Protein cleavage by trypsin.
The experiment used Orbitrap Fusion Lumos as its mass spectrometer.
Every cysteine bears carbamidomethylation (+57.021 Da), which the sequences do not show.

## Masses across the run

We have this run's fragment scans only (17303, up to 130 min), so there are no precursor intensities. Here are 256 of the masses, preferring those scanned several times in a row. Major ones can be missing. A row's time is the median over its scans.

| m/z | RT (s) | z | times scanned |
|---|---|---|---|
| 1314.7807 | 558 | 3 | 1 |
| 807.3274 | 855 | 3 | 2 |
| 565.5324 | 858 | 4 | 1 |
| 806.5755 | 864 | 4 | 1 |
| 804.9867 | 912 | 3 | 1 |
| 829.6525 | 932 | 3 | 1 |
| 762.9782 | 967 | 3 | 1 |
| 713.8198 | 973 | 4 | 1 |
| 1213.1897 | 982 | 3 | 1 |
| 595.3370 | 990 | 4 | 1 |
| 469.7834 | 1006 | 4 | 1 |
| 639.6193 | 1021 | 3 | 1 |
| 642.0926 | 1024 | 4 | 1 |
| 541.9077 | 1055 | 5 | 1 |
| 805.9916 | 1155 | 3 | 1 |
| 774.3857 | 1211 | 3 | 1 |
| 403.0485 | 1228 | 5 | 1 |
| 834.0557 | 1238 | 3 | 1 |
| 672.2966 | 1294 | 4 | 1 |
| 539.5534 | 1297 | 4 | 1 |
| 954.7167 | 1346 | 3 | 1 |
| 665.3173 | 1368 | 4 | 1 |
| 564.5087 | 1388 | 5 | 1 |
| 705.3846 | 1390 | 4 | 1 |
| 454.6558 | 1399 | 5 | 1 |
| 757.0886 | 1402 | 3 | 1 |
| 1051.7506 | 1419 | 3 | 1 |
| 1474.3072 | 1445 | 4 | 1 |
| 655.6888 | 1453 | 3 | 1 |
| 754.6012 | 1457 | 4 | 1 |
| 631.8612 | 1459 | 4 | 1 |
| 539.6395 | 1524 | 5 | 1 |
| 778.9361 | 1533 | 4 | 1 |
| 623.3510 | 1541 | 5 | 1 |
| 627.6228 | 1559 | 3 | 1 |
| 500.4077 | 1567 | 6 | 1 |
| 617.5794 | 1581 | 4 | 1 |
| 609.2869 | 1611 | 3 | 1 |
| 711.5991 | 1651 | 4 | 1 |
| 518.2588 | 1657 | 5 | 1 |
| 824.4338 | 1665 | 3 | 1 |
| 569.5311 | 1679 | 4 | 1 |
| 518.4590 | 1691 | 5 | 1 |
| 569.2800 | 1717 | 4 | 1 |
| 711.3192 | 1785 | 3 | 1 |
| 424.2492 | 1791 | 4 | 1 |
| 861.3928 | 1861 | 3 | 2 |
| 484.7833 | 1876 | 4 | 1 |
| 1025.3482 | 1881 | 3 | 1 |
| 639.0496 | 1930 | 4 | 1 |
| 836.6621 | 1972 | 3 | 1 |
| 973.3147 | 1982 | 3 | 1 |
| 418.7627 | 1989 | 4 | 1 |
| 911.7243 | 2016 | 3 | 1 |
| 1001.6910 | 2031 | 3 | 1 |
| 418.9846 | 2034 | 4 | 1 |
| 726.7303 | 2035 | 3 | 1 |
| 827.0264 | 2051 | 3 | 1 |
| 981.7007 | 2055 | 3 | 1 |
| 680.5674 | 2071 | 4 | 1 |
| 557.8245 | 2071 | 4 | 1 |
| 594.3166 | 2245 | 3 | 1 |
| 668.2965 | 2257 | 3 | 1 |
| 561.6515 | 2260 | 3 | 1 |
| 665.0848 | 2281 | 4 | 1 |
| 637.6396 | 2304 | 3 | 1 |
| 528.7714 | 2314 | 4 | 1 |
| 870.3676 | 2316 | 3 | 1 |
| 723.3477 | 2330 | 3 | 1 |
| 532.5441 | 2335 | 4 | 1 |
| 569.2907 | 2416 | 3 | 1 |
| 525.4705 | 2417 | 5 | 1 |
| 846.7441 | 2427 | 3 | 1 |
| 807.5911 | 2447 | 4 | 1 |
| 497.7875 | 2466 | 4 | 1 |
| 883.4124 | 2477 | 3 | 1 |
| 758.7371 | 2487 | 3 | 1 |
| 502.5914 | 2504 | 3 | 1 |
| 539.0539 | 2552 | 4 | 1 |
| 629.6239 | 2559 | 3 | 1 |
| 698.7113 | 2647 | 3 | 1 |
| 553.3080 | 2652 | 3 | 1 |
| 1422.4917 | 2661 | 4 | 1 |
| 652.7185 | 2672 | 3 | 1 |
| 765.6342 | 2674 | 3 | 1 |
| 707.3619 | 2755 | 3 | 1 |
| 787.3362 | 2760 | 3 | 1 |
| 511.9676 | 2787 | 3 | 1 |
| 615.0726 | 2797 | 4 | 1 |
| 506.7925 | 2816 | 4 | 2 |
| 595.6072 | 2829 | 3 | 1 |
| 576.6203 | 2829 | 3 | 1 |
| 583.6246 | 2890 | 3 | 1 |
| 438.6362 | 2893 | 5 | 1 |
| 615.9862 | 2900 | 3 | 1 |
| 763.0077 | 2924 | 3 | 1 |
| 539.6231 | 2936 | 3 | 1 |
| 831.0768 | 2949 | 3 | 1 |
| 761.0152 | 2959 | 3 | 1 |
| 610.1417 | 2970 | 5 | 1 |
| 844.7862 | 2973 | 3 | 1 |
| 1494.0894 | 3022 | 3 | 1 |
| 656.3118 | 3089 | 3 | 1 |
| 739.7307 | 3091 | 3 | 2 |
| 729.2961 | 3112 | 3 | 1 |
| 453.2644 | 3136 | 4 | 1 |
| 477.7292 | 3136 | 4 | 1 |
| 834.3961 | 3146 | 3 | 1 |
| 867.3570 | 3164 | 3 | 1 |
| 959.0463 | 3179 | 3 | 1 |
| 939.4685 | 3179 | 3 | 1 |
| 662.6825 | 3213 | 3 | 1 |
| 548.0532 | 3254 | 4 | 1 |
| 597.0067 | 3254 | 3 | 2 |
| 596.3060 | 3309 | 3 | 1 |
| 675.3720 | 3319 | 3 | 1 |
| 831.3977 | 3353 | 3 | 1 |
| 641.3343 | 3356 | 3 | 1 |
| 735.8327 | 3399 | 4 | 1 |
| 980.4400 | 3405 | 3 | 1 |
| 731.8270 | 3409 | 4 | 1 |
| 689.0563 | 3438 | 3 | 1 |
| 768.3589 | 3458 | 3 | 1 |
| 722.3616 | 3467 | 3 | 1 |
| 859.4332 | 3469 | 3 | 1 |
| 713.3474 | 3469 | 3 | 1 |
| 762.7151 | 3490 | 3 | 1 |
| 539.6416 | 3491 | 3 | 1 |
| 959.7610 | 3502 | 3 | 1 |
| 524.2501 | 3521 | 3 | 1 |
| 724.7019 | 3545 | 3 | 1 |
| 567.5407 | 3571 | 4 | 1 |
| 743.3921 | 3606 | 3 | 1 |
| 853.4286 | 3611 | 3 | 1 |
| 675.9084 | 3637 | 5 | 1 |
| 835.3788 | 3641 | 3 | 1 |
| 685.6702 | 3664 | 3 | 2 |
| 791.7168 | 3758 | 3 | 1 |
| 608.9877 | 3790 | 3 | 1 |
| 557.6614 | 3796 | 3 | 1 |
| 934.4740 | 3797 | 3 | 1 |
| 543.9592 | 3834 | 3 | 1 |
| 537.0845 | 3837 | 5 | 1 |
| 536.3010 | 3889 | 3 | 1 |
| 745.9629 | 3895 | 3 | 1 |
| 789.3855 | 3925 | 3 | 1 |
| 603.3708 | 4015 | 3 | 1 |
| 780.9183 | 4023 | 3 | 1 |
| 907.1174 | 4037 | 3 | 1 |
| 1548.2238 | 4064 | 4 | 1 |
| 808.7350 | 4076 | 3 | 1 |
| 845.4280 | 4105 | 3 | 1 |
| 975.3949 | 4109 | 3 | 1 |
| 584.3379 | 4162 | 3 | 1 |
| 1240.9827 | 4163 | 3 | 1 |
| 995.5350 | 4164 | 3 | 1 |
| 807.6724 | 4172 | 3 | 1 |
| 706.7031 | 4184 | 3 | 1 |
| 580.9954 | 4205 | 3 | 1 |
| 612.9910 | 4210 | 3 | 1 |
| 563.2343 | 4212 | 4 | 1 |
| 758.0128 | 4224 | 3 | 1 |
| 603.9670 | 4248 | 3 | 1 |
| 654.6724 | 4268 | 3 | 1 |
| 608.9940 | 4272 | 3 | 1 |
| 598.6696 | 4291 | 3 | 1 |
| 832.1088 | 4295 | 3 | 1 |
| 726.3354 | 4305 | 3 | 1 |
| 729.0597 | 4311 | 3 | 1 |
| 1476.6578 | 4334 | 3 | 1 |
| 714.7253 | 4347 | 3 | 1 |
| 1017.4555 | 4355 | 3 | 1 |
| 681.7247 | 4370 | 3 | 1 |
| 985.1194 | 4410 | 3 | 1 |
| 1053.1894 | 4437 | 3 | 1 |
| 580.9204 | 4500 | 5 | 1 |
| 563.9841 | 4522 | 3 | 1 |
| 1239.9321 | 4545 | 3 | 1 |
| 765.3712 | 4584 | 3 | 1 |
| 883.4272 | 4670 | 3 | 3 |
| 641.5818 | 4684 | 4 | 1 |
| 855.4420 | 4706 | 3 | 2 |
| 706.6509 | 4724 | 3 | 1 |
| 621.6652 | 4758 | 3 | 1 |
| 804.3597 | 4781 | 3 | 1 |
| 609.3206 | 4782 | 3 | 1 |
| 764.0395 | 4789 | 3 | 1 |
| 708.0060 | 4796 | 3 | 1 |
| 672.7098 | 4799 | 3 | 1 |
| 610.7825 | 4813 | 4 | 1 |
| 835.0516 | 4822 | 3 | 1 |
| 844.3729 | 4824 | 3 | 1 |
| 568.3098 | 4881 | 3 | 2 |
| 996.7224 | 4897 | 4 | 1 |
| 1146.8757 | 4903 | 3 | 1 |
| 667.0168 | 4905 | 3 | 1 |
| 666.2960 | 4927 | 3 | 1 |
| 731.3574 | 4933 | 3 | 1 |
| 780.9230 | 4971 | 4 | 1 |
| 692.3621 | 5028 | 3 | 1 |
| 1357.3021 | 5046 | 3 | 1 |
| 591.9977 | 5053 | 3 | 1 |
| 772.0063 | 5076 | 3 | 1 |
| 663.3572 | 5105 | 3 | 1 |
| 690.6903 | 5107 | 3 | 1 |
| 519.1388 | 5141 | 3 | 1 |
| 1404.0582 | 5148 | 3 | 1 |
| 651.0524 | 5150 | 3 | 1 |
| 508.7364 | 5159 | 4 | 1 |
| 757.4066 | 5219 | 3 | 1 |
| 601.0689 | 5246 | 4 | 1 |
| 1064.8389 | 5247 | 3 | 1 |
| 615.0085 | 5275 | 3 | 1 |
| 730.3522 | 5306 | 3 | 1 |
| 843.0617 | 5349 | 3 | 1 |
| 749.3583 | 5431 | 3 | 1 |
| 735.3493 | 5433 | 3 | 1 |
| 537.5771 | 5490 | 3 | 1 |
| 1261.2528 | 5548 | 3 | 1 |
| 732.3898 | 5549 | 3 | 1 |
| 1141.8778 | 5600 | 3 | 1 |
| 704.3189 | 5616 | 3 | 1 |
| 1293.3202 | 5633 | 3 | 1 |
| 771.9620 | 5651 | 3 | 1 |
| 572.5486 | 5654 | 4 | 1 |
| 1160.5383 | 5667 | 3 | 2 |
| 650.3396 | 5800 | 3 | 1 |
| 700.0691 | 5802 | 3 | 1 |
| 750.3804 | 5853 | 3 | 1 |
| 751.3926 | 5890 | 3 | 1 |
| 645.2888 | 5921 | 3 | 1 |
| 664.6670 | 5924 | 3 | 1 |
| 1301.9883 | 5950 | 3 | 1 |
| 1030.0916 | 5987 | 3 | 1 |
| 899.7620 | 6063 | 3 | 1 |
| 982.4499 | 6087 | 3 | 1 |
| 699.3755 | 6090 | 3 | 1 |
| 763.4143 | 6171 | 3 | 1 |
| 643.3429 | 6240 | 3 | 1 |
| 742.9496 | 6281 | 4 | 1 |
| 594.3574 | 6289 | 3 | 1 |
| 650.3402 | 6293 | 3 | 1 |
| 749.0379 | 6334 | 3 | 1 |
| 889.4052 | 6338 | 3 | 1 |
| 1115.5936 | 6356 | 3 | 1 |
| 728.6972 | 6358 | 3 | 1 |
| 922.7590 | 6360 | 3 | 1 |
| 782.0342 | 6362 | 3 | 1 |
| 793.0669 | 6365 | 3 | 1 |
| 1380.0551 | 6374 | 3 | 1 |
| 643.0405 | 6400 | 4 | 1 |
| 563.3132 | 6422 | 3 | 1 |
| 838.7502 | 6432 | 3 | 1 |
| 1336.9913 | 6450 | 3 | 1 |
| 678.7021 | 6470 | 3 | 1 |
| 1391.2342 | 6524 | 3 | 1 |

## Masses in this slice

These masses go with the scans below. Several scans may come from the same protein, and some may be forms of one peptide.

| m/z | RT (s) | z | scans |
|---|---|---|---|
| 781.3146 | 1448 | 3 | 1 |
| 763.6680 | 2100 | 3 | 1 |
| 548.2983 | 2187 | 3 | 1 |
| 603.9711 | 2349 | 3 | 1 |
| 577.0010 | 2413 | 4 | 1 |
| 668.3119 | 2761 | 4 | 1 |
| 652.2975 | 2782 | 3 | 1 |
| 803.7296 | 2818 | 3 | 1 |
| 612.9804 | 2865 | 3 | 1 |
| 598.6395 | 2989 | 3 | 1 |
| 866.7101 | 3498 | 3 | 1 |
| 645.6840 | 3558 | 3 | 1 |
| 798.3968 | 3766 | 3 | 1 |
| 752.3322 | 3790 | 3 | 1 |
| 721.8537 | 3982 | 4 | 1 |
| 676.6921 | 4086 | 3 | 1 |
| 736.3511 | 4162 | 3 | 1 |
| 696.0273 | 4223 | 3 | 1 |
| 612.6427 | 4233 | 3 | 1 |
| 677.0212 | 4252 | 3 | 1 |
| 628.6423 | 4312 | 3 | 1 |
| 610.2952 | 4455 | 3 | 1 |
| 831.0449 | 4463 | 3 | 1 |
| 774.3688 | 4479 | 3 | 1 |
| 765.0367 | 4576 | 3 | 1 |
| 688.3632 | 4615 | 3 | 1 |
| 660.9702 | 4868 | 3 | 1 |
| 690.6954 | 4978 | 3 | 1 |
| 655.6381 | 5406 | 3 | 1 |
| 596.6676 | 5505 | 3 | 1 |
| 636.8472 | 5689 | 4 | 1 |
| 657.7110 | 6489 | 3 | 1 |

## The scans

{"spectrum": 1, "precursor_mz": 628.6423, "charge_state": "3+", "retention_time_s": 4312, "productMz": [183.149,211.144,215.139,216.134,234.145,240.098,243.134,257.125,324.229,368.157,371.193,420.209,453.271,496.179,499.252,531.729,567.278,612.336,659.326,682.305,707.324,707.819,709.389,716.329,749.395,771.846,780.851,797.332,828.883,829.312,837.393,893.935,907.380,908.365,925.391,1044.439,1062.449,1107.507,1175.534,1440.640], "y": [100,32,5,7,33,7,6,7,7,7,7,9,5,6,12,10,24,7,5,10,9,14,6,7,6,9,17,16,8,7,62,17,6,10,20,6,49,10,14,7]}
Candidate sequences:
* PILEQQIHQDDFGESK 0.99
Fragment annotation: 234.145 -> y2; 420.209 -> y4; 567.278 -> y5; 682.305 -> y6; 797.332 -> y7; 925.391 -> y8; 1062.449 -> y9; 531.729 -> y9²⁺; 1175.534 -> y10; 716.329 -> y12²⁺; 780.851 -> y13²⁺; 837.393 -> y14²⁺; 893.935 -> y15²⁺; 211.144 -> b2; 324.229 -> b3; 453.271 -> b4; 709.389 -> b6; 659.326 -> b11²⁺; 216.134 -> y2-H2O; 907.380 -> y8-H2O; 908.365 -> y8-NH3; 1044.439 -> y9-H2O; 707.324 -> y12-H2O²⁺; 707.819 -> y12-NH3²⁺; 771.846 -> y13-H2O²⁺; 828.883 -> y14-NH3²⁺; 183.149 -> a2; 215.139 -> int(LE-CO); 243.134 -> int(LE); 257.125 -> int(QQ); 371.193 -> int(LEQ); 496.179 -> int(HQDD); 499.252 -> int(LEQQ)

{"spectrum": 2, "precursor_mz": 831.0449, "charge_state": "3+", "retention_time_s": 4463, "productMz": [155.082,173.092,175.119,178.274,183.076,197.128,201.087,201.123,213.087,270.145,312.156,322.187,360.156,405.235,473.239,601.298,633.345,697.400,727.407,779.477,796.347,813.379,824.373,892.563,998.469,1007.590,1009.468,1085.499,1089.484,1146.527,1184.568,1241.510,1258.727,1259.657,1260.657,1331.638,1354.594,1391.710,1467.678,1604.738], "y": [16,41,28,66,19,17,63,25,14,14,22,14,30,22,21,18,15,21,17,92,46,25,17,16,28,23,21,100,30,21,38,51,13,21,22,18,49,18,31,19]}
Candidate sequences:
* [Acetyl]-SALCGEQVHILGCEVSEEEFR 0.85
* something unlisted 0.15
Fragment annotation: 175.119 -> y1; 322.187 -> y2; 796.347 -> y6; 1241.510 -> y10; 1354.594 -> y11; 1604.738 -> y13; 1009.468 -> y17²⁺; 1089.484 -> y18²⁺; 201.087 -> b2; 1467.678 -> b13; 183.076 -> b2-H2O; 173.092 -> a2

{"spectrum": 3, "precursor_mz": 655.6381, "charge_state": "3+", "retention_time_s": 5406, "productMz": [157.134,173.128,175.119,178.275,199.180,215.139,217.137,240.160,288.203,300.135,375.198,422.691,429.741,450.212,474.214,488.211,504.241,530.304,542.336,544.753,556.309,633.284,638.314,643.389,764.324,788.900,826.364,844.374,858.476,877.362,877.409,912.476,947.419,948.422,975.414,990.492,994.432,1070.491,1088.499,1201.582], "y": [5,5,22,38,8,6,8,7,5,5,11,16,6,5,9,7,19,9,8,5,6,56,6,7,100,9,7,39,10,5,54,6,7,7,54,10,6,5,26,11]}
Candidate sequences:
* [Acetyl]-FQHQGFGMLLMEEAER 0.50
* something unlisted 0.50
Fragment annotation: 175.119 -> y1; 375.198 -> y3; 504.241 -> y4; 633.284 -> y5; 764.324 -> y6; 877.409 -> y7; 990.492 -> y8; 844.374 -> b7; 422.691 -> b7²⁺; 975.414 -> b8; 488.211 -> b8²⁺; 1088.499 -> b9; 544.753 -> b9²⁺; 1201.582 -> b10; 300.135 -> b2-H2O; 826.364 -> b7-H2O; 1070.491 -> b9-H2O; 947.419 -> a8; 948.422 -> a8 13C

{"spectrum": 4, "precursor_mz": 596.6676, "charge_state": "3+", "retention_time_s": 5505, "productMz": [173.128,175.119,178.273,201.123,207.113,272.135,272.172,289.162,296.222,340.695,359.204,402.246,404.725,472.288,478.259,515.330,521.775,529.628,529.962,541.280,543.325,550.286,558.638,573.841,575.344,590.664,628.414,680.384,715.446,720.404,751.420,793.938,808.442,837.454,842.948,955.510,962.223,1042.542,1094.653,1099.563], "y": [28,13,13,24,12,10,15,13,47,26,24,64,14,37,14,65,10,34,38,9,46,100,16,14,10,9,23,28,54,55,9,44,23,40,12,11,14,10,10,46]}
Candidate sequences: no peptide assigned

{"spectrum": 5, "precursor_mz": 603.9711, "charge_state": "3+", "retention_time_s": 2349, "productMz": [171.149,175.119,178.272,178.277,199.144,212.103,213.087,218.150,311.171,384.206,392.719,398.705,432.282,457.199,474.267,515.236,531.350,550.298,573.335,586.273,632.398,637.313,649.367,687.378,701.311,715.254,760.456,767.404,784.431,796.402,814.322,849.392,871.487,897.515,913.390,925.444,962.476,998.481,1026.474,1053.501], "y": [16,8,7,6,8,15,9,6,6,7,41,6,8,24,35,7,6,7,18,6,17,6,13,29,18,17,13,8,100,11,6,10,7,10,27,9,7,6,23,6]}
Candidate sequences:
* VVAHM[Oxidation]M[Oxidation]PDLPNVGLER 0.99
Fragment annotation: 175.119 -> y1; 474.267 -> y4; 573.335 -> y5; 687.378 -> y6; 784.431 -> y7; 392.719 -> y7²⁺; 897.515 -> y8; 199.144 -> b2; 701.311 -> b6; 913.390 -> b8; 457.199 -> b8²⁺; 1026.474 -> b9; 767.404 -> y7-NH3; 384.206 -> y7-NH3²⁺; 637.313 -> b6-CH4SO; 849.392 -> b8-CH4SO; 962.476 -> b9-CH4SO; 171.149 -> a2; 998.481 -> a9; 212.103 -> int(PN); 213.087 -> int(PD); 311.171 -> int(PNV)

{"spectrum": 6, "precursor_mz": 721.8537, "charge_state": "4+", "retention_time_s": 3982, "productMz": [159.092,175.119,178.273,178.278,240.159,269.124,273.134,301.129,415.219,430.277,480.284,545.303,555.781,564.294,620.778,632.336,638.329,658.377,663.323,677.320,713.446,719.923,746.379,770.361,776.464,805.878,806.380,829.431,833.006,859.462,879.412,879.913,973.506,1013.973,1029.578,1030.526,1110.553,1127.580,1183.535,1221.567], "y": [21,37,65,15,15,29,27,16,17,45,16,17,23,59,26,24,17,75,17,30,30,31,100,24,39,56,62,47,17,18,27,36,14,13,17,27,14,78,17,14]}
Candidate sequences:
* NWKPYHQDGNIWAFPGNINSDGVVR 0.99
Fragment annotation: 175.119 -> y1; 430.277 -> y4; 545.303 -> y5; 632.336 -> y6; 746.379 -> y7; 859.462 -> y8; 973.506 -> y9; 1030.526 -> y10; 1127.580 -> y11; 564.294 -> y11²⁺; 301.129 -> b2; 620.778 -> b10²⁺; 677.320 -> b11²⁺; 770.361 -> b12²⁺; 805.878 -> b13²⁺; 879.412 -> b14²⁺; 1110.553 -> y11-NH3; 555.781 -> y11-NH3²⁺; 273.134 -> a2; 269.124 -> int(PGN); 159.092 -> immonium W; 806.380 -> b13²⁺ 13C; 879.913 -> b14²⁺ 13C

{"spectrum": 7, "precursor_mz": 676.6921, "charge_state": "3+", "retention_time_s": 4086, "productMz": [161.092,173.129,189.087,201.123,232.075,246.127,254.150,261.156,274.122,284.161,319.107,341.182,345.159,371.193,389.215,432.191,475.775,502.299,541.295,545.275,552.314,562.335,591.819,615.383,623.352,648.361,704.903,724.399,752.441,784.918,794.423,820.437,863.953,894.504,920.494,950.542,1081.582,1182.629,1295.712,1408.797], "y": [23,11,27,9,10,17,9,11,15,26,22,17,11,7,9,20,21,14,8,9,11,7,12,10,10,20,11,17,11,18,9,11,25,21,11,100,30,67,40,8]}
Candidate sequences:
* TSLSACIITMPTHLIQNK 0.99
Fragment annotation: 261.156 -> y2; 389.215 -> y3; 502.299 -> y4; 615.383 -> y5; 752.441 -> y6; 950.542 -> y8; 475.775 -> y8²⁺; 1081.582 -> y9; 541.295 -> y9²⁺; 1182.629 -> y10; 591.819 -> y10²⁺; 1295.712 -> y11; 648.361 -> y11²⁺; 1408.797 -> y12; 704.903 -> y12²⁺; 784.918 -> y13²⁺; 863.953 -> y15²⁺; 920.494 -> y16²⁺; 189.087 -> b2; 820.437 -> b15²⁺; 284.161 -> b3-H2O; 371.193 -> b4-H2O; 161.092 -> a2; 173.129 -> int(SL-CO); 201.123 -> int(SL); 232.075 -> int(AC); 246.127 -> int(CI-CO); 274.122 -> int(CI); 319.107 -> int(SAC); 345.159 -> int(ACI); 432.191 -> int(LSAC); 562.335 -> int(PTHLI)

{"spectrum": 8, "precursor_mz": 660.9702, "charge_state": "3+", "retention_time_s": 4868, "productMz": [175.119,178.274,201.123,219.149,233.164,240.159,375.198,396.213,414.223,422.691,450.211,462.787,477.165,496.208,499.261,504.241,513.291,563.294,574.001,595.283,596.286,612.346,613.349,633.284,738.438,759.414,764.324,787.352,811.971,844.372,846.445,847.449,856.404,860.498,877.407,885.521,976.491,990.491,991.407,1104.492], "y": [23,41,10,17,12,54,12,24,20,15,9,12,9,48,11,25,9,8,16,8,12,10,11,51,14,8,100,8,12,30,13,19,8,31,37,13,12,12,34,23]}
Candidate sequences:
* [Acetyl]-FQHQGFGM[Oxidation]LLMEEAER 0.55
* something unlisted 0.45
Fragment annotation: 175.119 -> y1; 375.198 -> y3; 504.241 -> y4; 633.284 -> y5; 764.324 -> y6; 877.407 -> y7; 990.491 -> y8; 787.352 -> b6; 844.372 -> b7; 422.691 -> b7²⁺; 991.407 -> b8; 496.208 -> b8²⁺; 1104.492 -> b9

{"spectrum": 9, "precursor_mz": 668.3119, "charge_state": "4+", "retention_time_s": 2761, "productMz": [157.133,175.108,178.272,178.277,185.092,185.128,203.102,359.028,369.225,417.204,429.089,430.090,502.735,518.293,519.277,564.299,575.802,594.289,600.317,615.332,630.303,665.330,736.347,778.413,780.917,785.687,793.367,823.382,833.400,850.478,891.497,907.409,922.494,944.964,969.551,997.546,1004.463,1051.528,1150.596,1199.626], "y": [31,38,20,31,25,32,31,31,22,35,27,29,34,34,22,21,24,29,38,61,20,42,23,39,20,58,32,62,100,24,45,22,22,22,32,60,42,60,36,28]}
Candidate sequences:
* TTLCQVLHAVSHQDSCPGDSSSVGK 0.60
* something unlisted 0.40
Fragment annotation: 564.299 -> y6; 736.347 -> y8; 833.400 -> y9; 417.204 -> y9²⁺; 785.687 -> y22³⁺; 823.382 -> y23³⁺; 203.102 -> b2; 185.092 -> b2-H2O; 175.108 -> a2

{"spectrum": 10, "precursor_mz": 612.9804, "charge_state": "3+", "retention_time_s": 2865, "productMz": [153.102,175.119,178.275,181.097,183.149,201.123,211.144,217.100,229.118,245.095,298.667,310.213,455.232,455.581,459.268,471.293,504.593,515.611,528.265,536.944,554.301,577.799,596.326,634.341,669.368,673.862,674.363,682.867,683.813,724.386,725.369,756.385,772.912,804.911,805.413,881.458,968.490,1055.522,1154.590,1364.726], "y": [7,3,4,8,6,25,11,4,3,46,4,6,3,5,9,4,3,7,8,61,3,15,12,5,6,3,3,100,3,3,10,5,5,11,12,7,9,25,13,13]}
Candidate sequences:
* DIPM[Oxidation]PLVSSGVEHGNLR 0.99
Fragment annotation: 175.119 -> y1; 459.268 -> y4; 596.326 -> y5; 298.667 -> y5²⁺; 725.369 -> y6; 881.458 -> y8; 968.490 -> y9; 1055.522 -> y10; 528.265 -> y10²⁺; 1154.590 -> y11; 577.799 -> y11²⁺; 634.341 -> y12²⁺; 1364.726 -> y13; 682.867 -> y13²⁺; 756.385 -> y14²⁺; 504.593 -> y14³⁺; 804.911 -> y15²⁺; 536.944 -> y15³⁺; 229.118 -> b2; 673.862 -> y13-H2O²⁺; 724.386 -> y14-CH4SO²⁺; 772.912 -> y15-CH4SO²⁺; 201.123 -> a2; 183.149 -> int(IP-CO); 211.144 -> int(IP); 217.100 -> int(PM[Oxidation]-CO); 245.095 -> int(PM[Oxidation]); 310.213 -> int(PLV); 455.232 -> int(IPM[Oxidation]P); 554.301 -> int(PM[Oxidation]PLV); 674.363 -> y13-H2O²⁺ 13C; 805.413 -> y15²⁺ 13C

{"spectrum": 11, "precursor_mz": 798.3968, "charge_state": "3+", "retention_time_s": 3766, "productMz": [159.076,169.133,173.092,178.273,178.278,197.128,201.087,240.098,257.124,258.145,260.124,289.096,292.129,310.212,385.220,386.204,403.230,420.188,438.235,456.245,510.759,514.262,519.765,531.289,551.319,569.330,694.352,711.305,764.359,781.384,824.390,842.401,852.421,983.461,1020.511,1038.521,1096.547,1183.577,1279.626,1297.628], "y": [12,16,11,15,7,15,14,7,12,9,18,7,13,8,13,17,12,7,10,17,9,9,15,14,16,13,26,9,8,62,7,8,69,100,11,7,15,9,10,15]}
Candidate sequences:
* SATPVLGPNSTANSIMASYQQQK 0.99
Fragment annotation: 403.230 -> y3; 531.289 -> y4; 694.352 -> y5; 781.384 -> y6; 852.421 -> y7; 983.461 -> y8; 1183.577 -> y10; 159.076 -> b2; 260.124 -> b3; 456.245 -> b5; 569.330 -> b6; 1297.628 -> b14; 258.145 -> y2-NH3; 385.220 -> y3-H2O; 386.204 -> y3-NH3; 514.262 -> y4-NH3; 764.359 -> y6-NH3; 438.235 -> b5-H2O; 551.319 -> b6-H2O; 1279.626 -> b14-H2O; 169.133 -> int(PV-CO); 173.092 -> int(AT); 197.128 -> int(PV); 257.124 -> int(QQ); 292.129 -> int(YQ); 310.212 -> int(PVL); 420.188 -> int(YQQ)

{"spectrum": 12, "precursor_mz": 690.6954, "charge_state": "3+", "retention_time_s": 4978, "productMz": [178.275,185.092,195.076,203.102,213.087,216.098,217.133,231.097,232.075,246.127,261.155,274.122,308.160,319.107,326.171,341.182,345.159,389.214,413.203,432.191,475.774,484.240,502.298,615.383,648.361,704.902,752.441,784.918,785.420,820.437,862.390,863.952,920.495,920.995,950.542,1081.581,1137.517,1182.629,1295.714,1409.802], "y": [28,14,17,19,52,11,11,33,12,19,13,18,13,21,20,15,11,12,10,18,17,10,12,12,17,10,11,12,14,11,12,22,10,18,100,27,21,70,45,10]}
Against scan 7, the neutral mass is about 42.01 Da heavier. The peaks in common include that scan's y9, y10, y11, y11²⁺, y12²⁺, y13²⁺, y15²⁺ and y16²⁺. Moved by the same mass: scan 7's b2 to 231.097.
Candidate sequences:
* [Acetyl]-TSLSACIITMPTHLIQNK 0.85
* something unlisted 0.15
Fragment annotation: 261.155 -> y2; 389.214 -> y3; 502.298 -> y4; 615.383 -> y5; 752.441 -> y6; 950.542 -> y8; 475.774 -> y8²⁺; 1081.581 -> y9; 1182.629 -> y10; 1295.714 -> y11; 648.361 -> y11²⁺; 704.902 -> y12²⁺; 784.918 -> y13²⁺; 820.437 -> y14²⁺; 863.952 -> y15²⁺; 920.495 -> y16²⁺; 231.097 -> b2; 213.087 -> b2-H2O; 326.171 -> b3-H2O; 413.203 -> b4-H2O; 484.240 -> b5-H2O; 203.102 -> a2; 232.075 -> int(AC); 246.127 -> int(CI-CO); 274.122 -> int(CI); 319.107 -> int(SAC); 345.159 -> int(ACI); 432.191 -> int(LSAC); 785.420 -> y13²⁺ 13C; 920.995 -> y16²⁺ 13C

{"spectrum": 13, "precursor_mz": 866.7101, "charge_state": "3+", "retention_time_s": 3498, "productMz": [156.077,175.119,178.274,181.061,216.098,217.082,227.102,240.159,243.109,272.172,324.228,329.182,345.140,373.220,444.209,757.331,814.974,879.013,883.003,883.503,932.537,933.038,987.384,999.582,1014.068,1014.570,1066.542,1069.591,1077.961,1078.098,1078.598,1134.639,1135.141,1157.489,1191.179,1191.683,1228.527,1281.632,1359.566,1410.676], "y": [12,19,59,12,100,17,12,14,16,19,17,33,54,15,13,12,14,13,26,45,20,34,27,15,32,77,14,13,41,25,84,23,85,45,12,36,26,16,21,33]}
Candidate sequences:
* TDQVPEINDWTHCVETSQSQSH 0.60
* something unlisted 0.40
Fragment annotation: 156.077 -> y1; 243.109 -> y2; 1077.961 -> y18²⁺; 217.082 -> b2; 345.140 -> b3; 444.209 -> b4

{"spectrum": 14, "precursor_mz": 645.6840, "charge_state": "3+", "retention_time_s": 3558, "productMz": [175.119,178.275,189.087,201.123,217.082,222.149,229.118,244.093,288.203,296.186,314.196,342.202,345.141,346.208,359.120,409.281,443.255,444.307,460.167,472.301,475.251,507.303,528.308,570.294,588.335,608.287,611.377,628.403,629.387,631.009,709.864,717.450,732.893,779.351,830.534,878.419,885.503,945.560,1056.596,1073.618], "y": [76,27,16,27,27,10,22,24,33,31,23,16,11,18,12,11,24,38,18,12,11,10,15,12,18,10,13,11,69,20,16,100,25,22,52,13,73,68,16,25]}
Candidate sequences:
* LDIIETNVKPSILEAQK and an aluminium ion in place of three protons (+23.958 Da), position not fixed by the fragments 0.90
Fragment annotation: 346.208 -> y3; 475.251 -> y4; 588.335 -> y5; 885.503 -> y8; 443.255 -> y8²⁺; 507.303 -> y9²⁺; 229.118 -> b2; 342.202 -> b3; 608.287 -> b5; 201.123 -> a2

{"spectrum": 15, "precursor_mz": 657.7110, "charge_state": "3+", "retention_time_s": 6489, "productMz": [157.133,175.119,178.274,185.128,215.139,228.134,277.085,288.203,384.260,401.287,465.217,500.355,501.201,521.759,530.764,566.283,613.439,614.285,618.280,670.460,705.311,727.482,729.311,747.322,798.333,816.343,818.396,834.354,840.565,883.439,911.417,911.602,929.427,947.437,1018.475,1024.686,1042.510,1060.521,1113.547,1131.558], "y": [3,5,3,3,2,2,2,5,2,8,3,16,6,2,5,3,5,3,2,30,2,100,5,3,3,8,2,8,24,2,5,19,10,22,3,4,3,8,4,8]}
Candidate sequences:
* ELEM[Oxidation]LDSLLALGGLVLLR 0.99
Fragment annotation: 175.119 -> y1; 288.203 -> y2; 401.287 -> y3; 500.355 -> y4; 613.439 -> y5; 670.460 -> y6; 727.482 -> y7; 840.565 -> y8; 911.602 -> y9; 1024.686 -> y10; 747.322 -> b6; 834.354 -> b7; 947.437 -> b8; 1060.521 -> b9; 1131.558 -> b10; 384.260 -> y3-NH3; 501.201 -> b4-H2O; 614.285 -> b5-H2O; 729.311 -> b6-H2O; 816.343 -> b7-H2O; 883.439 -> b8-CH4SO; 929.427 -> b8-H2O; 1042.510 -> b9-H2O; 1113.547 -> b10-H2O; 215.139 -> a2; 157.133 -> int(LA-CO); 185.128 -> int(LA); 228.134 -> int(LGG); 277.085 -> int(EM[Oxidation])

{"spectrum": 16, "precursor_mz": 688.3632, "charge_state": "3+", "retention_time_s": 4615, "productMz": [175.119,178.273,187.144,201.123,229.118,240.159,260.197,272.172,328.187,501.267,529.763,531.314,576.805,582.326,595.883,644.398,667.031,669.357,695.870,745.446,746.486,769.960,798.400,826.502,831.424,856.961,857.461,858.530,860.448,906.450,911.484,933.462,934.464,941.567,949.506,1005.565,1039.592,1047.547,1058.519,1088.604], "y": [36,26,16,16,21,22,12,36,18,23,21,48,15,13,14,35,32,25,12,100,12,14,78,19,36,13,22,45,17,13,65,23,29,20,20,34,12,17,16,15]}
Candidate sequences:
* KGDLSPAELM[Oxidation]M[Oxidation]LTIGDVIK 0.99
Fragment annotation: 260.197 -> y2; 531.314 -> y5; 644.398 -> y6; 745.446 -> y7; 858.530 -> y8; 1005.565 -> y9; 576.805 -> y10²⁺; 501.267 -> b5; 669.357 -> b7; 798.400 -> b8; 911.484 -> b9; 1058.519 -> b10; 529.763 -> b10²⁺; 941.567 -> y9-CH4SO; 1088.604 -> y10-CH4SO; 667.031 -> precursor-CH4SO³⁺; 201.123 -> int(LS); 229.118 -> int(DL); 328.187 -> int(DVI)

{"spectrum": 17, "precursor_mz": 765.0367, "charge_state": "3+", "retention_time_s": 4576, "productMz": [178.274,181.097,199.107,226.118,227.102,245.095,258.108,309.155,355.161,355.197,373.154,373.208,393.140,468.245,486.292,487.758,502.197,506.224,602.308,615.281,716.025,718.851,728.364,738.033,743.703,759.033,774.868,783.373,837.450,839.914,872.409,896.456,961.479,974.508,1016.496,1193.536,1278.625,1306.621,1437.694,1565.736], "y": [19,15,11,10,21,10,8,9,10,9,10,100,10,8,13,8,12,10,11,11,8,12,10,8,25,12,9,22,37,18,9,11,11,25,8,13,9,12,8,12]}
Candidate sequences:
* M[Oxidation]PQELIEASNW[Trp->Kynurenin]HGFFLPEK 0.85
* something unlisted 0.15
Fragment annotation: 373.208 -> y3; 486.292 -> y4; 837.450 -> y7; 974.508 -> y8; 487.758 -> y8²⁺; 1278.625 -> y10; 718.851 -> y12²⁺; 1565.736 -> y13; 783.373 -> y13²⁺; 839.914 -> y14²⁺; 896.456 -> y15²⁺; 716.025 -> y18³⁺; 245.095 -> b2; 373.154 -> b3; 502.197 -> b4; 615.281 -> b5; 728.364 -> b6; 355.197 -> y3-H2O; 1016.496 -> y17-NH3²⁺; 181.097 -> b2-CH4SO; 309.155 -> b3-CH4SO; 743.703 -> precursor-CH4SO³⁺; 759.033 -> precursor-H2O³⁺; 199.107 -> int(PE-CO); 226.118 -> int(PQ); 227.102 -> int(PE); 258.108 -> int(QE); 355.161 -> int(PQE); 468.245 -> int(PQEL)

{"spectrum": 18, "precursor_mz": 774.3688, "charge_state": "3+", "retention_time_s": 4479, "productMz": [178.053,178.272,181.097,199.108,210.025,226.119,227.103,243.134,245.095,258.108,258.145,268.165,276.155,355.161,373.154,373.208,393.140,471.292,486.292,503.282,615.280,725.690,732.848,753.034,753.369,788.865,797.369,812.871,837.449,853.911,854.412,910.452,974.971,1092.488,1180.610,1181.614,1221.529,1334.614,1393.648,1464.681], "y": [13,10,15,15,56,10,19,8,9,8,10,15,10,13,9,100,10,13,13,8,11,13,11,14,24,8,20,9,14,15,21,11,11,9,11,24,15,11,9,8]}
Against scan 17, this peptide measures about 28.00 Da heavier. The peaks in common include scan 17's b2, b3, b5, y3, y4 and y7. Moved by the same mass, divided by the ion's charge: scan 17's y12²⁺ to 732.848, y13²⁺ to 797.369, y14²⁺ to 853.911, y15²⁺ to 910.452.
Candidate sequences:
* M[Oxidation]PQELIEASNW[Dioxidation]HGFFLPEK 0.80
* MP[Oxidation]QELIEASNW[Dioxidation]HGFFLPEK 0.05
* something unlisted 0.15
Same sequence; the site is what is uncertain.
Fragment annotation (best match): 276.155 -> y2; 373.208 -> y3; 486.292 -> y4; 837.449 -> y7; 1393.648 -> y11; 1464.681 -> y12; 732.848 -> y12²⁺; 797.369 -> y13²⁺; 853.911 -> y14²⁺; 910.452 -> y15²⁺; 974.971 -> y16²⁺; 245.095 -> b2; 373.154 -> b3; 615.280 -> b5; 258.145 -> y2-H2O; 181.097 -> b2-CH4SO; 753.034 -> precursor-CH4SO³⁺; 199.108 -> int(PE-CO); 226.119 -> int(PQ); 227.103 -> int(PE); 243.134 -> int(EL); 258.108 -> int(QE); 355.161 -> int(PQE); 753.369 -> precursor-CH4SO³⁺ 13C; 854.412 -> y14²⁺ 13C

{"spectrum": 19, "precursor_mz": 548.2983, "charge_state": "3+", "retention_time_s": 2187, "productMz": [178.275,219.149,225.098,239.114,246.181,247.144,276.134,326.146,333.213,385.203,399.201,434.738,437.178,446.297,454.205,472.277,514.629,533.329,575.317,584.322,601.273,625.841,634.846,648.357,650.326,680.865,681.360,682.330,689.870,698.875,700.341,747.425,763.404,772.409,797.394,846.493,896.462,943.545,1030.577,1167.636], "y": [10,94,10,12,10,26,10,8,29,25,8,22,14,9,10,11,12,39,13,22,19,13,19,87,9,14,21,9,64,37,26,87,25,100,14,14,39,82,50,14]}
Candidate sequences: unidentified

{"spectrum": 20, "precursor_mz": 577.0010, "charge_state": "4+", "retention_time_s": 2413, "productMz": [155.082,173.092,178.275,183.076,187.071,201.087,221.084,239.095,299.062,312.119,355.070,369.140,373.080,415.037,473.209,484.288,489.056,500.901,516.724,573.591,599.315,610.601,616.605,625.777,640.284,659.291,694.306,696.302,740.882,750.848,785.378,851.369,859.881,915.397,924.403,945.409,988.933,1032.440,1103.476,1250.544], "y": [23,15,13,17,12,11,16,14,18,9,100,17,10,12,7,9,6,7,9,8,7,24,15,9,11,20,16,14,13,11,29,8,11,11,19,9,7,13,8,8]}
Candidate sequences:
* EAEGAEW[Dioxidation]LHFASCGEDHTVK 0.90
Fragment annotation: 484.288 -> y4; 599.315 -> y5; 785.378 -> y7; 945.409 -> y8; 473.209 -> y8²⁺; 1032.440 -> y9; 516.724 -> y9²⁺; 1103.476 -> y10; 1250.544 -> y11; 625.777 -> y11²⁺; 694.306 -> y12²⁺; 750.848 -> y13²⁺; 500.901 -> y13³⁺; 859.881 -> y14²⁺; 573.591 -> y14³⁺; 924.403 -> y15²⁺; 616.605 -> y15³⁺; 640.284 -> y16³⁺; 659.291 -> y17³⁺; 201.087 -> b2; 851.369 -> y14-NH3²⁺; 915.397 -> y15-H2O²⁺; 183.076 -> b2-H2O; 312.119 -> b3-H2O; 369.140 -> b4-H2O; 173.092 -> a2; 187.071 -> int(EG)

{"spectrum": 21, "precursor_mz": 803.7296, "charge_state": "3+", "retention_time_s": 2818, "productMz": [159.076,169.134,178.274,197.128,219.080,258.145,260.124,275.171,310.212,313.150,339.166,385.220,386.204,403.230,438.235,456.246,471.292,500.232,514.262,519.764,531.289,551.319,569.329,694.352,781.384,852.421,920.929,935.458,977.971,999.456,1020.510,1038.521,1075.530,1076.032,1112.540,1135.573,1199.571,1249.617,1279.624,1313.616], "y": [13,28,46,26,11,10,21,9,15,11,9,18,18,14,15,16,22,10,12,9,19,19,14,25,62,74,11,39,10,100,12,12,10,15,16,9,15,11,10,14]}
Relative to scan 11, this peptide measures about 16.00 Da heavier. Shared peaks include scan 11's b3, b5, b6, y3, y4, y5, y6 and y7. Moved by the same mass: that scan's y8 to 999.456, y10 to 1199.571.
Candidate sequences:
* SATPVLGPNSTANSIM[Oxidation]ASYQQQK 0.99
Fragment annotation: 275.171 -> y2; 403.230 -> y3; 531.289 -> y4; 694.352 -> y5; 781.384 -> y6; 852.421 -> y7; 999.456 -> y8; 500.232 -> y8²⁺; 1112.540 -> y9; 1199.571 -> y10; 1313.616 -> y11; 920.929 -> y17²⁺; 1075.530 -> y20²⁺; 159.076 -> b2; 260.124 -> b3; 456.246 -> b5; 569.329 -> b6; 258.145 -> y2-NH3; 385.220 -> y3-H2O; 386.204 -> y3-NH3; 514.262 -> y4-NH3; 935.458 -> y8-CH4SO; 1135.573 -> y10-CH4SO; 1249.617 -> y11-CH4SO; 339.166 -> b4-H2O; 438.235 -> b5-H2O; 551.319 -> b6-H2O; 1279.624 -> b14-H2O; 169.134 -> int(PV-CO); 197.128 -> int(PV); 219.080 -> int(M[Oxidation]A); 310.212 -> int(PVL); 1076.032 -> y20²⁺ 13C

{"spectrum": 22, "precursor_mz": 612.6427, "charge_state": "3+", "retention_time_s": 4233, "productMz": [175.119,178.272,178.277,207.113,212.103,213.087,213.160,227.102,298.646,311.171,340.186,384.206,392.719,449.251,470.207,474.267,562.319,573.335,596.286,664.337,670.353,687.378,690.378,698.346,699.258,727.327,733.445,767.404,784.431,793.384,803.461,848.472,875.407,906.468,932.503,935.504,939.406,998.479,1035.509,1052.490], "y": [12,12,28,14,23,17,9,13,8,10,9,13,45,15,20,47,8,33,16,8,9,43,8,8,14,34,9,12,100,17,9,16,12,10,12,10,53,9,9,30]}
Compared with scan 5, this peptide measures about 26.01 Da heavier. Shared peaks include scan 5's y1, y4, y5, y6, y7 and y7²⁺. Moved by the same mass, divided by the ion's charge: scan 5's b6 to 727.327, b8 to 939.406, b8²⁺ to 470.207, b9 to 1052.490.
Candidate sequences:
* [Acetyl]-VVAHM[Oxidation]MPDLPNVGLER 0.80
* something unlisted 0.20
Fragment annotation: 175.119 -> y1; 474.267 -> y4; 573.335 -> y5; 687.378 -> y6; 784.431 -> y7; 392.719 -> y7²⁺; 449.251 -> b4; 596.286 -> b5; 298.646 -> b5²⁺; 727.327 -> b6; 939.406 -> b8; 470.207 -> b8²⁺; 1052.490 -> b9; 670.353 -> y6-NH3; 767.404 -> y7-NH3; 384.206 -> y7-NH3²⁺; 875.407 -> b8-CH4SO; 213.160 -> a2; 212.103 -> int(PN); 213.087 -> int(PD); 311.171 -> int(PNV)

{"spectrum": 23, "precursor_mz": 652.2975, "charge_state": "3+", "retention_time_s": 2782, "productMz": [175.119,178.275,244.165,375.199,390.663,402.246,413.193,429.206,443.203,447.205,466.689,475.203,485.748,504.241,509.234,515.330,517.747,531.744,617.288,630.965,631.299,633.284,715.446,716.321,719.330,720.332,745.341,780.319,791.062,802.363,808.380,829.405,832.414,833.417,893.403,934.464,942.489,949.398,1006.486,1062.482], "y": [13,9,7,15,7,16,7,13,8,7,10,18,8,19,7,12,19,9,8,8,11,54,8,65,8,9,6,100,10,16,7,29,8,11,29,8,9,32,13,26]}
Candidate sequences:
* FQHQGFGM[Oxidation]LLM[Oxidation]EEAER 0.99
Fragment annotation: 175.119 -> y1; 375.199 -> y3; 504.241 -> y4; 633.284 -> y5; 780.319 -> y6; 390.663 -> y6²⁺; 893.403 -> y7; 447.205 -> y7²⁺; 1006.486 -> y8; 413.193 -> b3; 745.341 -> b6; 802.363 -> b7; 949.398 -> b8; 475.203 -> b8²⁺; 1062.482 -> b9; 531.744 -> b9²⁺; 716.321 -> y6-CH4SO; 829.405 -> y7-CH4SO; 942.489 -> y8-CH4SO; 466.689 -> b8-NH3²⁺; 630.965 -> precursor-CH4SO³⁺; 631.299 -> precursor-CH4SO³⁺ 13C

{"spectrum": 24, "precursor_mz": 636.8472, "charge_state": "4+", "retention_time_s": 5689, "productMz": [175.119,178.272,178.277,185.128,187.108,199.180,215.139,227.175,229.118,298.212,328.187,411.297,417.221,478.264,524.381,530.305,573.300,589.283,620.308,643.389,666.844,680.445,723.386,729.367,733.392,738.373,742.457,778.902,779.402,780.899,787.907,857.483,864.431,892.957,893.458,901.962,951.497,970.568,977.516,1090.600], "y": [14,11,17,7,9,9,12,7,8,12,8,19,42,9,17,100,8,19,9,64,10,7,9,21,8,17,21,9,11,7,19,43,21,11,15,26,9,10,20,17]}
Candidate sequences:
* ELIIGDRQTGKTAM[Oxidation]AIDAIINQR via the M+1 peak 0.60
* something unlisted 0.40
Fragment annotation: 175.119 -> y1; 417.221 -> y3; 530.305 -> y4; 643.389 -> y5; 215.139 -> a2; 298.212 -> int(AII)

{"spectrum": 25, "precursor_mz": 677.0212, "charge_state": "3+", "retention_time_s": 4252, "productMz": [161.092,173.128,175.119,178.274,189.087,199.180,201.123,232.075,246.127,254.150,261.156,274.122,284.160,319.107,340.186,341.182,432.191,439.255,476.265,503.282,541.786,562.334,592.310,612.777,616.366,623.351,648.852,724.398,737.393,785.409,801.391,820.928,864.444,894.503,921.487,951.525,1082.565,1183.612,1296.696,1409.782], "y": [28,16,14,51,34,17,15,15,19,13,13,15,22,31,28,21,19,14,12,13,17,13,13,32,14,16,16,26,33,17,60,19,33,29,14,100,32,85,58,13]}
Relative to scan 7, this peptide measures about 0.99 Da heavier. The peaks in common include that scan's b2 and y2. Moved by the same mass, divided by the ion's charge: scan 7's y4 to 503.282, y5 to 616.366, y8 to 951.525, y8²⁺ to 476.265, y9 to 1082.565.
Candidate sequences:
* TSLSACIITMPTHLIQ[Deamidated]NK 0.90
* TSLSACIITMPTHLIQN[Deamidated]K 0.05
Same sequence; the site is what is uncertain.
Fragment annotation (best match): 261.156 -> y2; 503.282 -> y4; 616.366 -> y5; 951.525 -> y8; 476.265 -> y8²⁺; 1082.565 -> y9; 541.786 -> y9²⁺; 1183.612 -> y10; 592.310 -> y10²⁺; 1296.696 -> y11; 648.852 -> y11²⁺; 1409.782 -> y12; 785.409 -> y13²⁺; 820.928 -> y14²⁺; 864.444 -> y15²⁺; 189.087 -> b2; 284.160 -> b3-H2O; 161.092 -> a2; 173.128 -> int(SL-CO); 201.123 -> int(SL); 232.075 -> int(AC); 246.127 -> int(CI-CO); 274.122 -> int(CI); 319.107 -> int(SAC); 432.191 -> int(LSAC); 562.334 -> int(PTHLI)

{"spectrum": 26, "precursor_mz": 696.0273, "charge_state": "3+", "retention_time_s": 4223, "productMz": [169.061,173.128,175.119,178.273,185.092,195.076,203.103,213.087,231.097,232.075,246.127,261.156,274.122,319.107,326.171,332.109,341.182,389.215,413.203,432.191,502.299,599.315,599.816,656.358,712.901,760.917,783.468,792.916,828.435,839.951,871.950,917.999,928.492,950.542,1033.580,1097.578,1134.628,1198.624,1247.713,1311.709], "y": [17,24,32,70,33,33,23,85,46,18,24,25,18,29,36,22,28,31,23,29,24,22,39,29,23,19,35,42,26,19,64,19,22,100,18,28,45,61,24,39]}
Against scan 12, this peptide measures about 16.00 Da heavier. Shared peaks include scan 12's b2, y2, y3, y4 and y8. Shifted by that mass, divided by the ion's charge: scan 12's y9 to 1097.578, y10 to 1198.624, y11 to 1311.709, y11²⁺ to 656.358, y12²⁺ to 712.901.
Candidate sequences:
* [Acetyl]-TSLSACIITM[Oxidation]PTHLIQNK 0.85
* something unlisted 0.15
Fragment annotation: 261.156 -> y2; 389.215 -> y3; 502.299 -> y4; 950.542 -> y8; 1097.578 -> y9; 1198.624 -> y10; 599.816 -> y10²⁺; 1311.709 -> y11; 656.358 -> y11²⁺; 712.901 -> y12²⁺; 792.916 -> y13²⁺; 828.435 -> y14²⁺; 871.950 -> y15²⁺; 928.492 -> y16²⁺; 231.097 -> b2; 1033.580 -> y9-CH4SO; 1134.628 -> y10-CH4SO; 1247.713 -> y11-CH4SO; 760.917 -> y13-CH4SO²⁺; 839.951 -> y15-CH4SO²⁺; 213.087 -> b2-H2O; 326.171 -> b3-H2O; 413.203 -> b4-H2O; 203.103 -> a2; 232.075 -> int(AC); 246.127 -> int(CI-CO); 274.122 -> int(CI); 319.107 -> int(SAC); 432.191 -> int(LSAC)

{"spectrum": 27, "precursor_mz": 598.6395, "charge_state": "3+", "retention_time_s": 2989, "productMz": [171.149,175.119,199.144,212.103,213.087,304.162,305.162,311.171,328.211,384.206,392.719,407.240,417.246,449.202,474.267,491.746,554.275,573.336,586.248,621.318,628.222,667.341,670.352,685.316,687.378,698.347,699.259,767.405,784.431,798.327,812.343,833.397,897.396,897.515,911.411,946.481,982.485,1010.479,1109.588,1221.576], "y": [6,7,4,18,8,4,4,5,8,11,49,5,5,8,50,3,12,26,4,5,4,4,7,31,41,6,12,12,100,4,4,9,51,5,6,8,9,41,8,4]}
Compared with scan 5, this peptide measures about 15.99 Da lighter. Shared peaks include that scan's b2, y1, y4, y5, y6, y7, y7²⁺ and y8. Shifted by that mass, divided by the ion's charge: scan 5's b6 to 685.316, b8 to 897.396, b8²⁺ to 449.202, b9 to 1010.479.
Candidate sequences:
* VVAHM[Oxidation]MPDLPNVGLER 0.95
Fragment annotation: 175.119 -> y1; 304.162 -> y2; 417.246 -> y3; 474.267 -> y4; 573.336 -> y5; 687.378 -> y6; 784.431 -> y7; 392.719 -> y7²⁺; 897.515 -> y8; 1109.588 -> y10; 199.144 -> b2; 407.240 -> b4; 554.275 -> b5; 685.316 -> b6; 897.396 -> b8; 449.202 -> b8²⁺; 1010.479 -> b9; 1221.576 -> b11; 670.352 -> y6-NH3; 767.405 -> y7-NH3; 384.206 -> y7-NH3²⁺; 621.318 -> b6-CH4SO; 833.397 -> b8-CH4SO; 946.481 -> b9-CH4SO; 171.149 -> a2; 982.485 -> a9; 212.103 -> int(PN); 213.087 -> int(PD); 311.171 -> int(PNV)

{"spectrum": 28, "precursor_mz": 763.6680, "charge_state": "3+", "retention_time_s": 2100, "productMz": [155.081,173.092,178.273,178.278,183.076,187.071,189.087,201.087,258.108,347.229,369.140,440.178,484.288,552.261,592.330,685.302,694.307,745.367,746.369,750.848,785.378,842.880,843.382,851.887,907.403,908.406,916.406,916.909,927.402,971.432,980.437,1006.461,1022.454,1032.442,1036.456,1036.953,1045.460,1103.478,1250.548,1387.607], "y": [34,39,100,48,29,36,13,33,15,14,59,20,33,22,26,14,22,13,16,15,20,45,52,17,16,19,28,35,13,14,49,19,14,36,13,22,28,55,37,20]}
Against scan 20, this peptide measures about 15.99 Da lighter. Shared peaks include that scan's b2, y4, y7, y9, y10, y11, y12²⁺ and y13²⁺. Moved by the same mass, divided by the ion's charge: scan 20's y14²⁺ to 851.887, y15²⁺ to 916.406.
Candidate sequences:
* EAEGAEW[Oxidation]LHFASCGEDHTVK 0.90
Fragment annotation: 347.229 -> y3; 484.288 -> y4; 785.378 -> y7; 1032.442 -> y9; 1103.478 -> y10; 1250.548 -> y11; 1387.607 -> y12; 694.307 -> y12²⁺; 750.848 -> y13²⁺; 851.887 -> y14²⁺; 916.406 -> y15²⁺; 980.437 -> y17²⁺; 201.087 -> b2; 927.402 -> y8-H2O; 685.302 -> y12-H2O²⁺; 842.880 -> y14-H2O²⁺; 907.403 -> y15-H2O²⁺; 971.432 -> y17-H2O²⁺; 183.076 -> b2-H2O; 369.140 -> b4-H2O; 440.178 -> b5-H2O; 173.092 -> a2; 187.071 -> int(EG); 258.108 -> int(AEG); 843.382 -> y14-H2O²⁺ 13C; 916.909 -> y15²⁺ 13C

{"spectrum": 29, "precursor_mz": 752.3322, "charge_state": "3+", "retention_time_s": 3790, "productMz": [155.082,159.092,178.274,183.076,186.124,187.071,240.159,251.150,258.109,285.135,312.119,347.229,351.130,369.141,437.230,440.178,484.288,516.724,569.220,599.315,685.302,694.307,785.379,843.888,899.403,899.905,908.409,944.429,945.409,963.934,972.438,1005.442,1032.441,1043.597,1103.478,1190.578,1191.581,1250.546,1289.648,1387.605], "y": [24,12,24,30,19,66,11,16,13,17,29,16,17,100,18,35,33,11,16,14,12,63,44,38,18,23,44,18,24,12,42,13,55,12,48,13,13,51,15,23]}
Against scan 28, the neutral mass is about 34.01 Da lighter. Recurring here: scan 28's y3, y4, y7, y9, y10, y11, y12 and y12²⁺.
Candidate sequences:
* EAE[Dehydrated]GAEWLHFASCGEDHTVK 0.50
* E[Dehydrated]AEGAEWLHFASCGEDHTVK 0.40
Same sequence; the site is what is uncertain.
Fragment annotation (best match): 347.229 -> y3; 484.288 -> y4; 599.315 -> y5; 785.379 -> y7; 945.409 -> y8; 1032.441 -> y9; 516.724 -> y9²⁺; 1103.478 -> y10; 1250.546 -> y11; 1387.605 -> y12; 694.307 -> y12²⁺; 843.888 -> y14²⁺; 908.409 -> y15²⁺; 972.438 -> y17²⁺; 312.119 -> b3; 369.141 -> b4; 440.178 -> b5; 569.220 -> b6; 1005.442 -> b9; 685.302 -> y12-H2O²⁺; 899.403 -> y15-H2O²⁺; 963.934 -> y17-NH3²⁺; 183.076 -> b2-H2O; 351.130 -> b4-H2O; 187.071 -> int(GE); 251.150 -> int(LH); 258.109 -> int(GAE); 285.135 -> int(HF); 437.230 -> int(WLH); 159.092 -> immonium W; 899.905 -> y15-H2O²⁺ 13C

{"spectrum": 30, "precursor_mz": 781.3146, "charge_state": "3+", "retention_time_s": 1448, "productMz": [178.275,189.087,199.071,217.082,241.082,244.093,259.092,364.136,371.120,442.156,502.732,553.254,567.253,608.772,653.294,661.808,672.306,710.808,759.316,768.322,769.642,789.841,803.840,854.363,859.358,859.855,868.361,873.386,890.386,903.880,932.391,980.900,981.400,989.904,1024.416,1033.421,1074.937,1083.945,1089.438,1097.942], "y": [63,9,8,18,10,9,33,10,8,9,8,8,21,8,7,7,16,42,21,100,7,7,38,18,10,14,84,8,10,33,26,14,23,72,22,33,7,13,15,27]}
Candidate sequences:
* ERRDDFANETADDAEAGDSEE 0.99
Fragment annotation: 364.136 -> y3; 672.306 -> b5; 502.732 -> b8²⁺; 567.253 -> b9²⁺; 653.294 -> b11²⁺; 710.808 -> b12²⁺; 768.322 -> b13²⁺; 803.840 -> b14²⁺; 868.361 -> b15²⁺; 903.880 -> b16²⁺; 932.391 -> b17²⁺; 989.904 -> b18²⁺; 1033.421 -> b19²⁺; 1097.942 -> b20²⁺; 259.092 -> y2-H2O; 873.386 -> b7-NH3; 608.772 -> b10-H2O²⁺; 759.316 -> b13-H2O²⁺; 859.358 -> b15-H2O²⁺; 859.855 -> b15-NH3²⁺; 980.900 -> b18-H2O²⁺; 981.400 -> b18-NH3²⁺; 1024.416 -> b19-H2O²⁺; 1089.438 -> b20-NH3²⁺; 189.087 -> int(SE-CO); 199.071 -> int(SE-H2O); 217.082 -> int(SE); 244.093 -> int(NE)

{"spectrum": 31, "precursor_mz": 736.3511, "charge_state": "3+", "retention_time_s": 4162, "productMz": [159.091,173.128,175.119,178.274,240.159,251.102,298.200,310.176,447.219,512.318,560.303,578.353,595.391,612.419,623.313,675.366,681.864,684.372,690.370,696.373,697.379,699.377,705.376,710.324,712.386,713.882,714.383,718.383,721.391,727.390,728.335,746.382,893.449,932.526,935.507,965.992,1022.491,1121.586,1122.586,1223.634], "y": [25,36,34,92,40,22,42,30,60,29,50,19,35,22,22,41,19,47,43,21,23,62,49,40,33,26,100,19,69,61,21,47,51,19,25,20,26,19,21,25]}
Candidate sequences:
* EGFGHLSPTGTTEFWLGNEK 0.90
Fragment annotation: 447.219 -> y4; 560.303 -> y5; 746.382 -> y6; 893.449 -> y7; 1022.491 -> y8; 728.335 -> b7; 710.324 -> b7-H2O; 159.091 -> immonium W

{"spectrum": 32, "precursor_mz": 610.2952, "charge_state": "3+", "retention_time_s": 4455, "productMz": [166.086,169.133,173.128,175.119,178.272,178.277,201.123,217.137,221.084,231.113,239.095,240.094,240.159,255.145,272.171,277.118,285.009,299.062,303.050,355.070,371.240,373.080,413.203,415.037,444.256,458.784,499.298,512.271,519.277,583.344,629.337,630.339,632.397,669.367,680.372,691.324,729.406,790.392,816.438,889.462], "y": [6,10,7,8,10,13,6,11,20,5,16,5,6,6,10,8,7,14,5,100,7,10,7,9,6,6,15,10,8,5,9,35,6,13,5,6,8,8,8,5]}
Candidate sequences:
* LMTQFN[Deamidated]YNSVMQVPR 0.50
* LMTQFNYN[Deamidated]SVMQVPR 0.30
* LMTQ[Deamidated]FNYNSVMQVPR 0.10
Fragment annotation (best match): 175.119 -> y1; 272.171 -> y2; 371.240 -> y3; 499.298 -> y4; 630.339 -> y5; 729.406 -> y6; 816.438 -> y7; 255.145 -> y2-NH3; 217.137 -> a2

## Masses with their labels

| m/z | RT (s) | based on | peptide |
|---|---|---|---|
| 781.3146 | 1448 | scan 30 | ERRDDFANETADDAEAGDSEE |
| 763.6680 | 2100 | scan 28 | EAEGAEW[Oxidation]LHFASCGEDHTVK |
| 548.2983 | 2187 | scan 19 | unlabelled |
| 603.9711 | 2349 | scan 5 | VVAHM[Oxidation]M[Oxidation]PDLPNVGLER |
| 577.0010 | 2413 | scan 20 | EAEGAEW[Dioxidation]LHFASCGEDHTVK |
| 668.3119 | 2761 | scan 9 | TTLCQVLHAVSHQDSCPGDSSSVGK (uncertain) |
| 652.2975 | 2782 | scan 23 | FQHQGFGM[Oxidation]LLM[Oxidation]EEAER |
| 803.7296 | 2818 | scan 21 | SATPVLGPNSTANSIM[Oxidation]ASYQQQK |
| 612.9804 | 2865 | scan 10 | DIPM[Oxidation]PLVSSGVEHGNLR |
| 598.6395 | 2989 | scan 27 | VVAHM[Oxidation]MPDLPNVGLER |
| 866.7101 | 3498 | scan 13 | TDQVPEINDWTHCVETSQSQSH (uncertain) |
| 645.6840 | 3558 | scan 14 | LDIIETNVKPSILEAQK with an aluminium ion in place of three protons (+23.958 Da); the site is not settled |
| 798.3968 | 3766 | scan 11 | SATPVLGPNSTANSIMASYQQQK |
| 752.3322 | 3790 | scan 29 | EAE[Dehydrated]GAEWLHFASCGEDHTVK (site uncertain) |
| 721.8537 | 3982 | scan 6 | NWKPYHQDGNIWAFPGNINSDGVVR |
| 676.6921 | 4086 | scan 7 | TSLSACIITMPTHLIQNK |
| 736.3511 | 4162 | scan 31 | EGFGHLSPTGTTEFWLGNEK |
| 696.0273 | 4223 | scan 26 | [Acetyl]-TSLSACIITM[Oxidation]PTHLIQNK |
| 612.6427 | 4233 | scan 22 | [Acetyl]-VVAHM[Oxidation]MPDLPNVGLER (uncertain) |
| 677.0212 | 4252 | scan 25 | TSLSACIITMPTHLIQ[Deamidated]NK (site uncertain) |
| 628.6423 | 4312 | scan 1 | PILEQQIHQDDFGESK |
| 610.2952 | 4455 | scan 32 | LMTQFN[Deamidated]YNSVMQVPR (uncertain) |
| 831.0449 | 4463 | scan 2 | [Acetyl]-SALCGEQVHILGCEVSEEEFR |
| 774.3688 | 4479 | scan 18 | M[Oxidation]PQELIEASNW[Dioxidation]HGFFLPEK (site uncertain) |
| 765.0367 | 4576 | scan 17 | M[Oxidation]PQELIEASNW[Trp->Kynurenin]HGFFLPEK |
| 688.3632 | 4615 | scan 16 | KGDLSPAELM[Oxidation]M[Oxidation]LTIGDVIK |
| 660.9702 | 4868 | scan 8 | [Acetyl]-FQHQGFGM[Oxidation]LLMEEAER (uncertain) |
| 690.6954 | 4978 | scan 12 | [Acetyl]-TSLSACIITMPTHLIQNK |
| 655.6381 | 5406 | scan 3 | [Acetyl]-FQHQGFGMLLMEEAER (uncertain) |
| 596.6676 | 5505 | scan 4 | unlabelled |
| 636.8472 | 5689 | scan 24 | ELIIGDRQTGKTAM[Oxidation]AIDAIINQR via the M+1 peak (uncertain) |
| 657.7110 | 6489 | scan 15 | ELEM[Oxidation]LDSLLALGGLVLLR |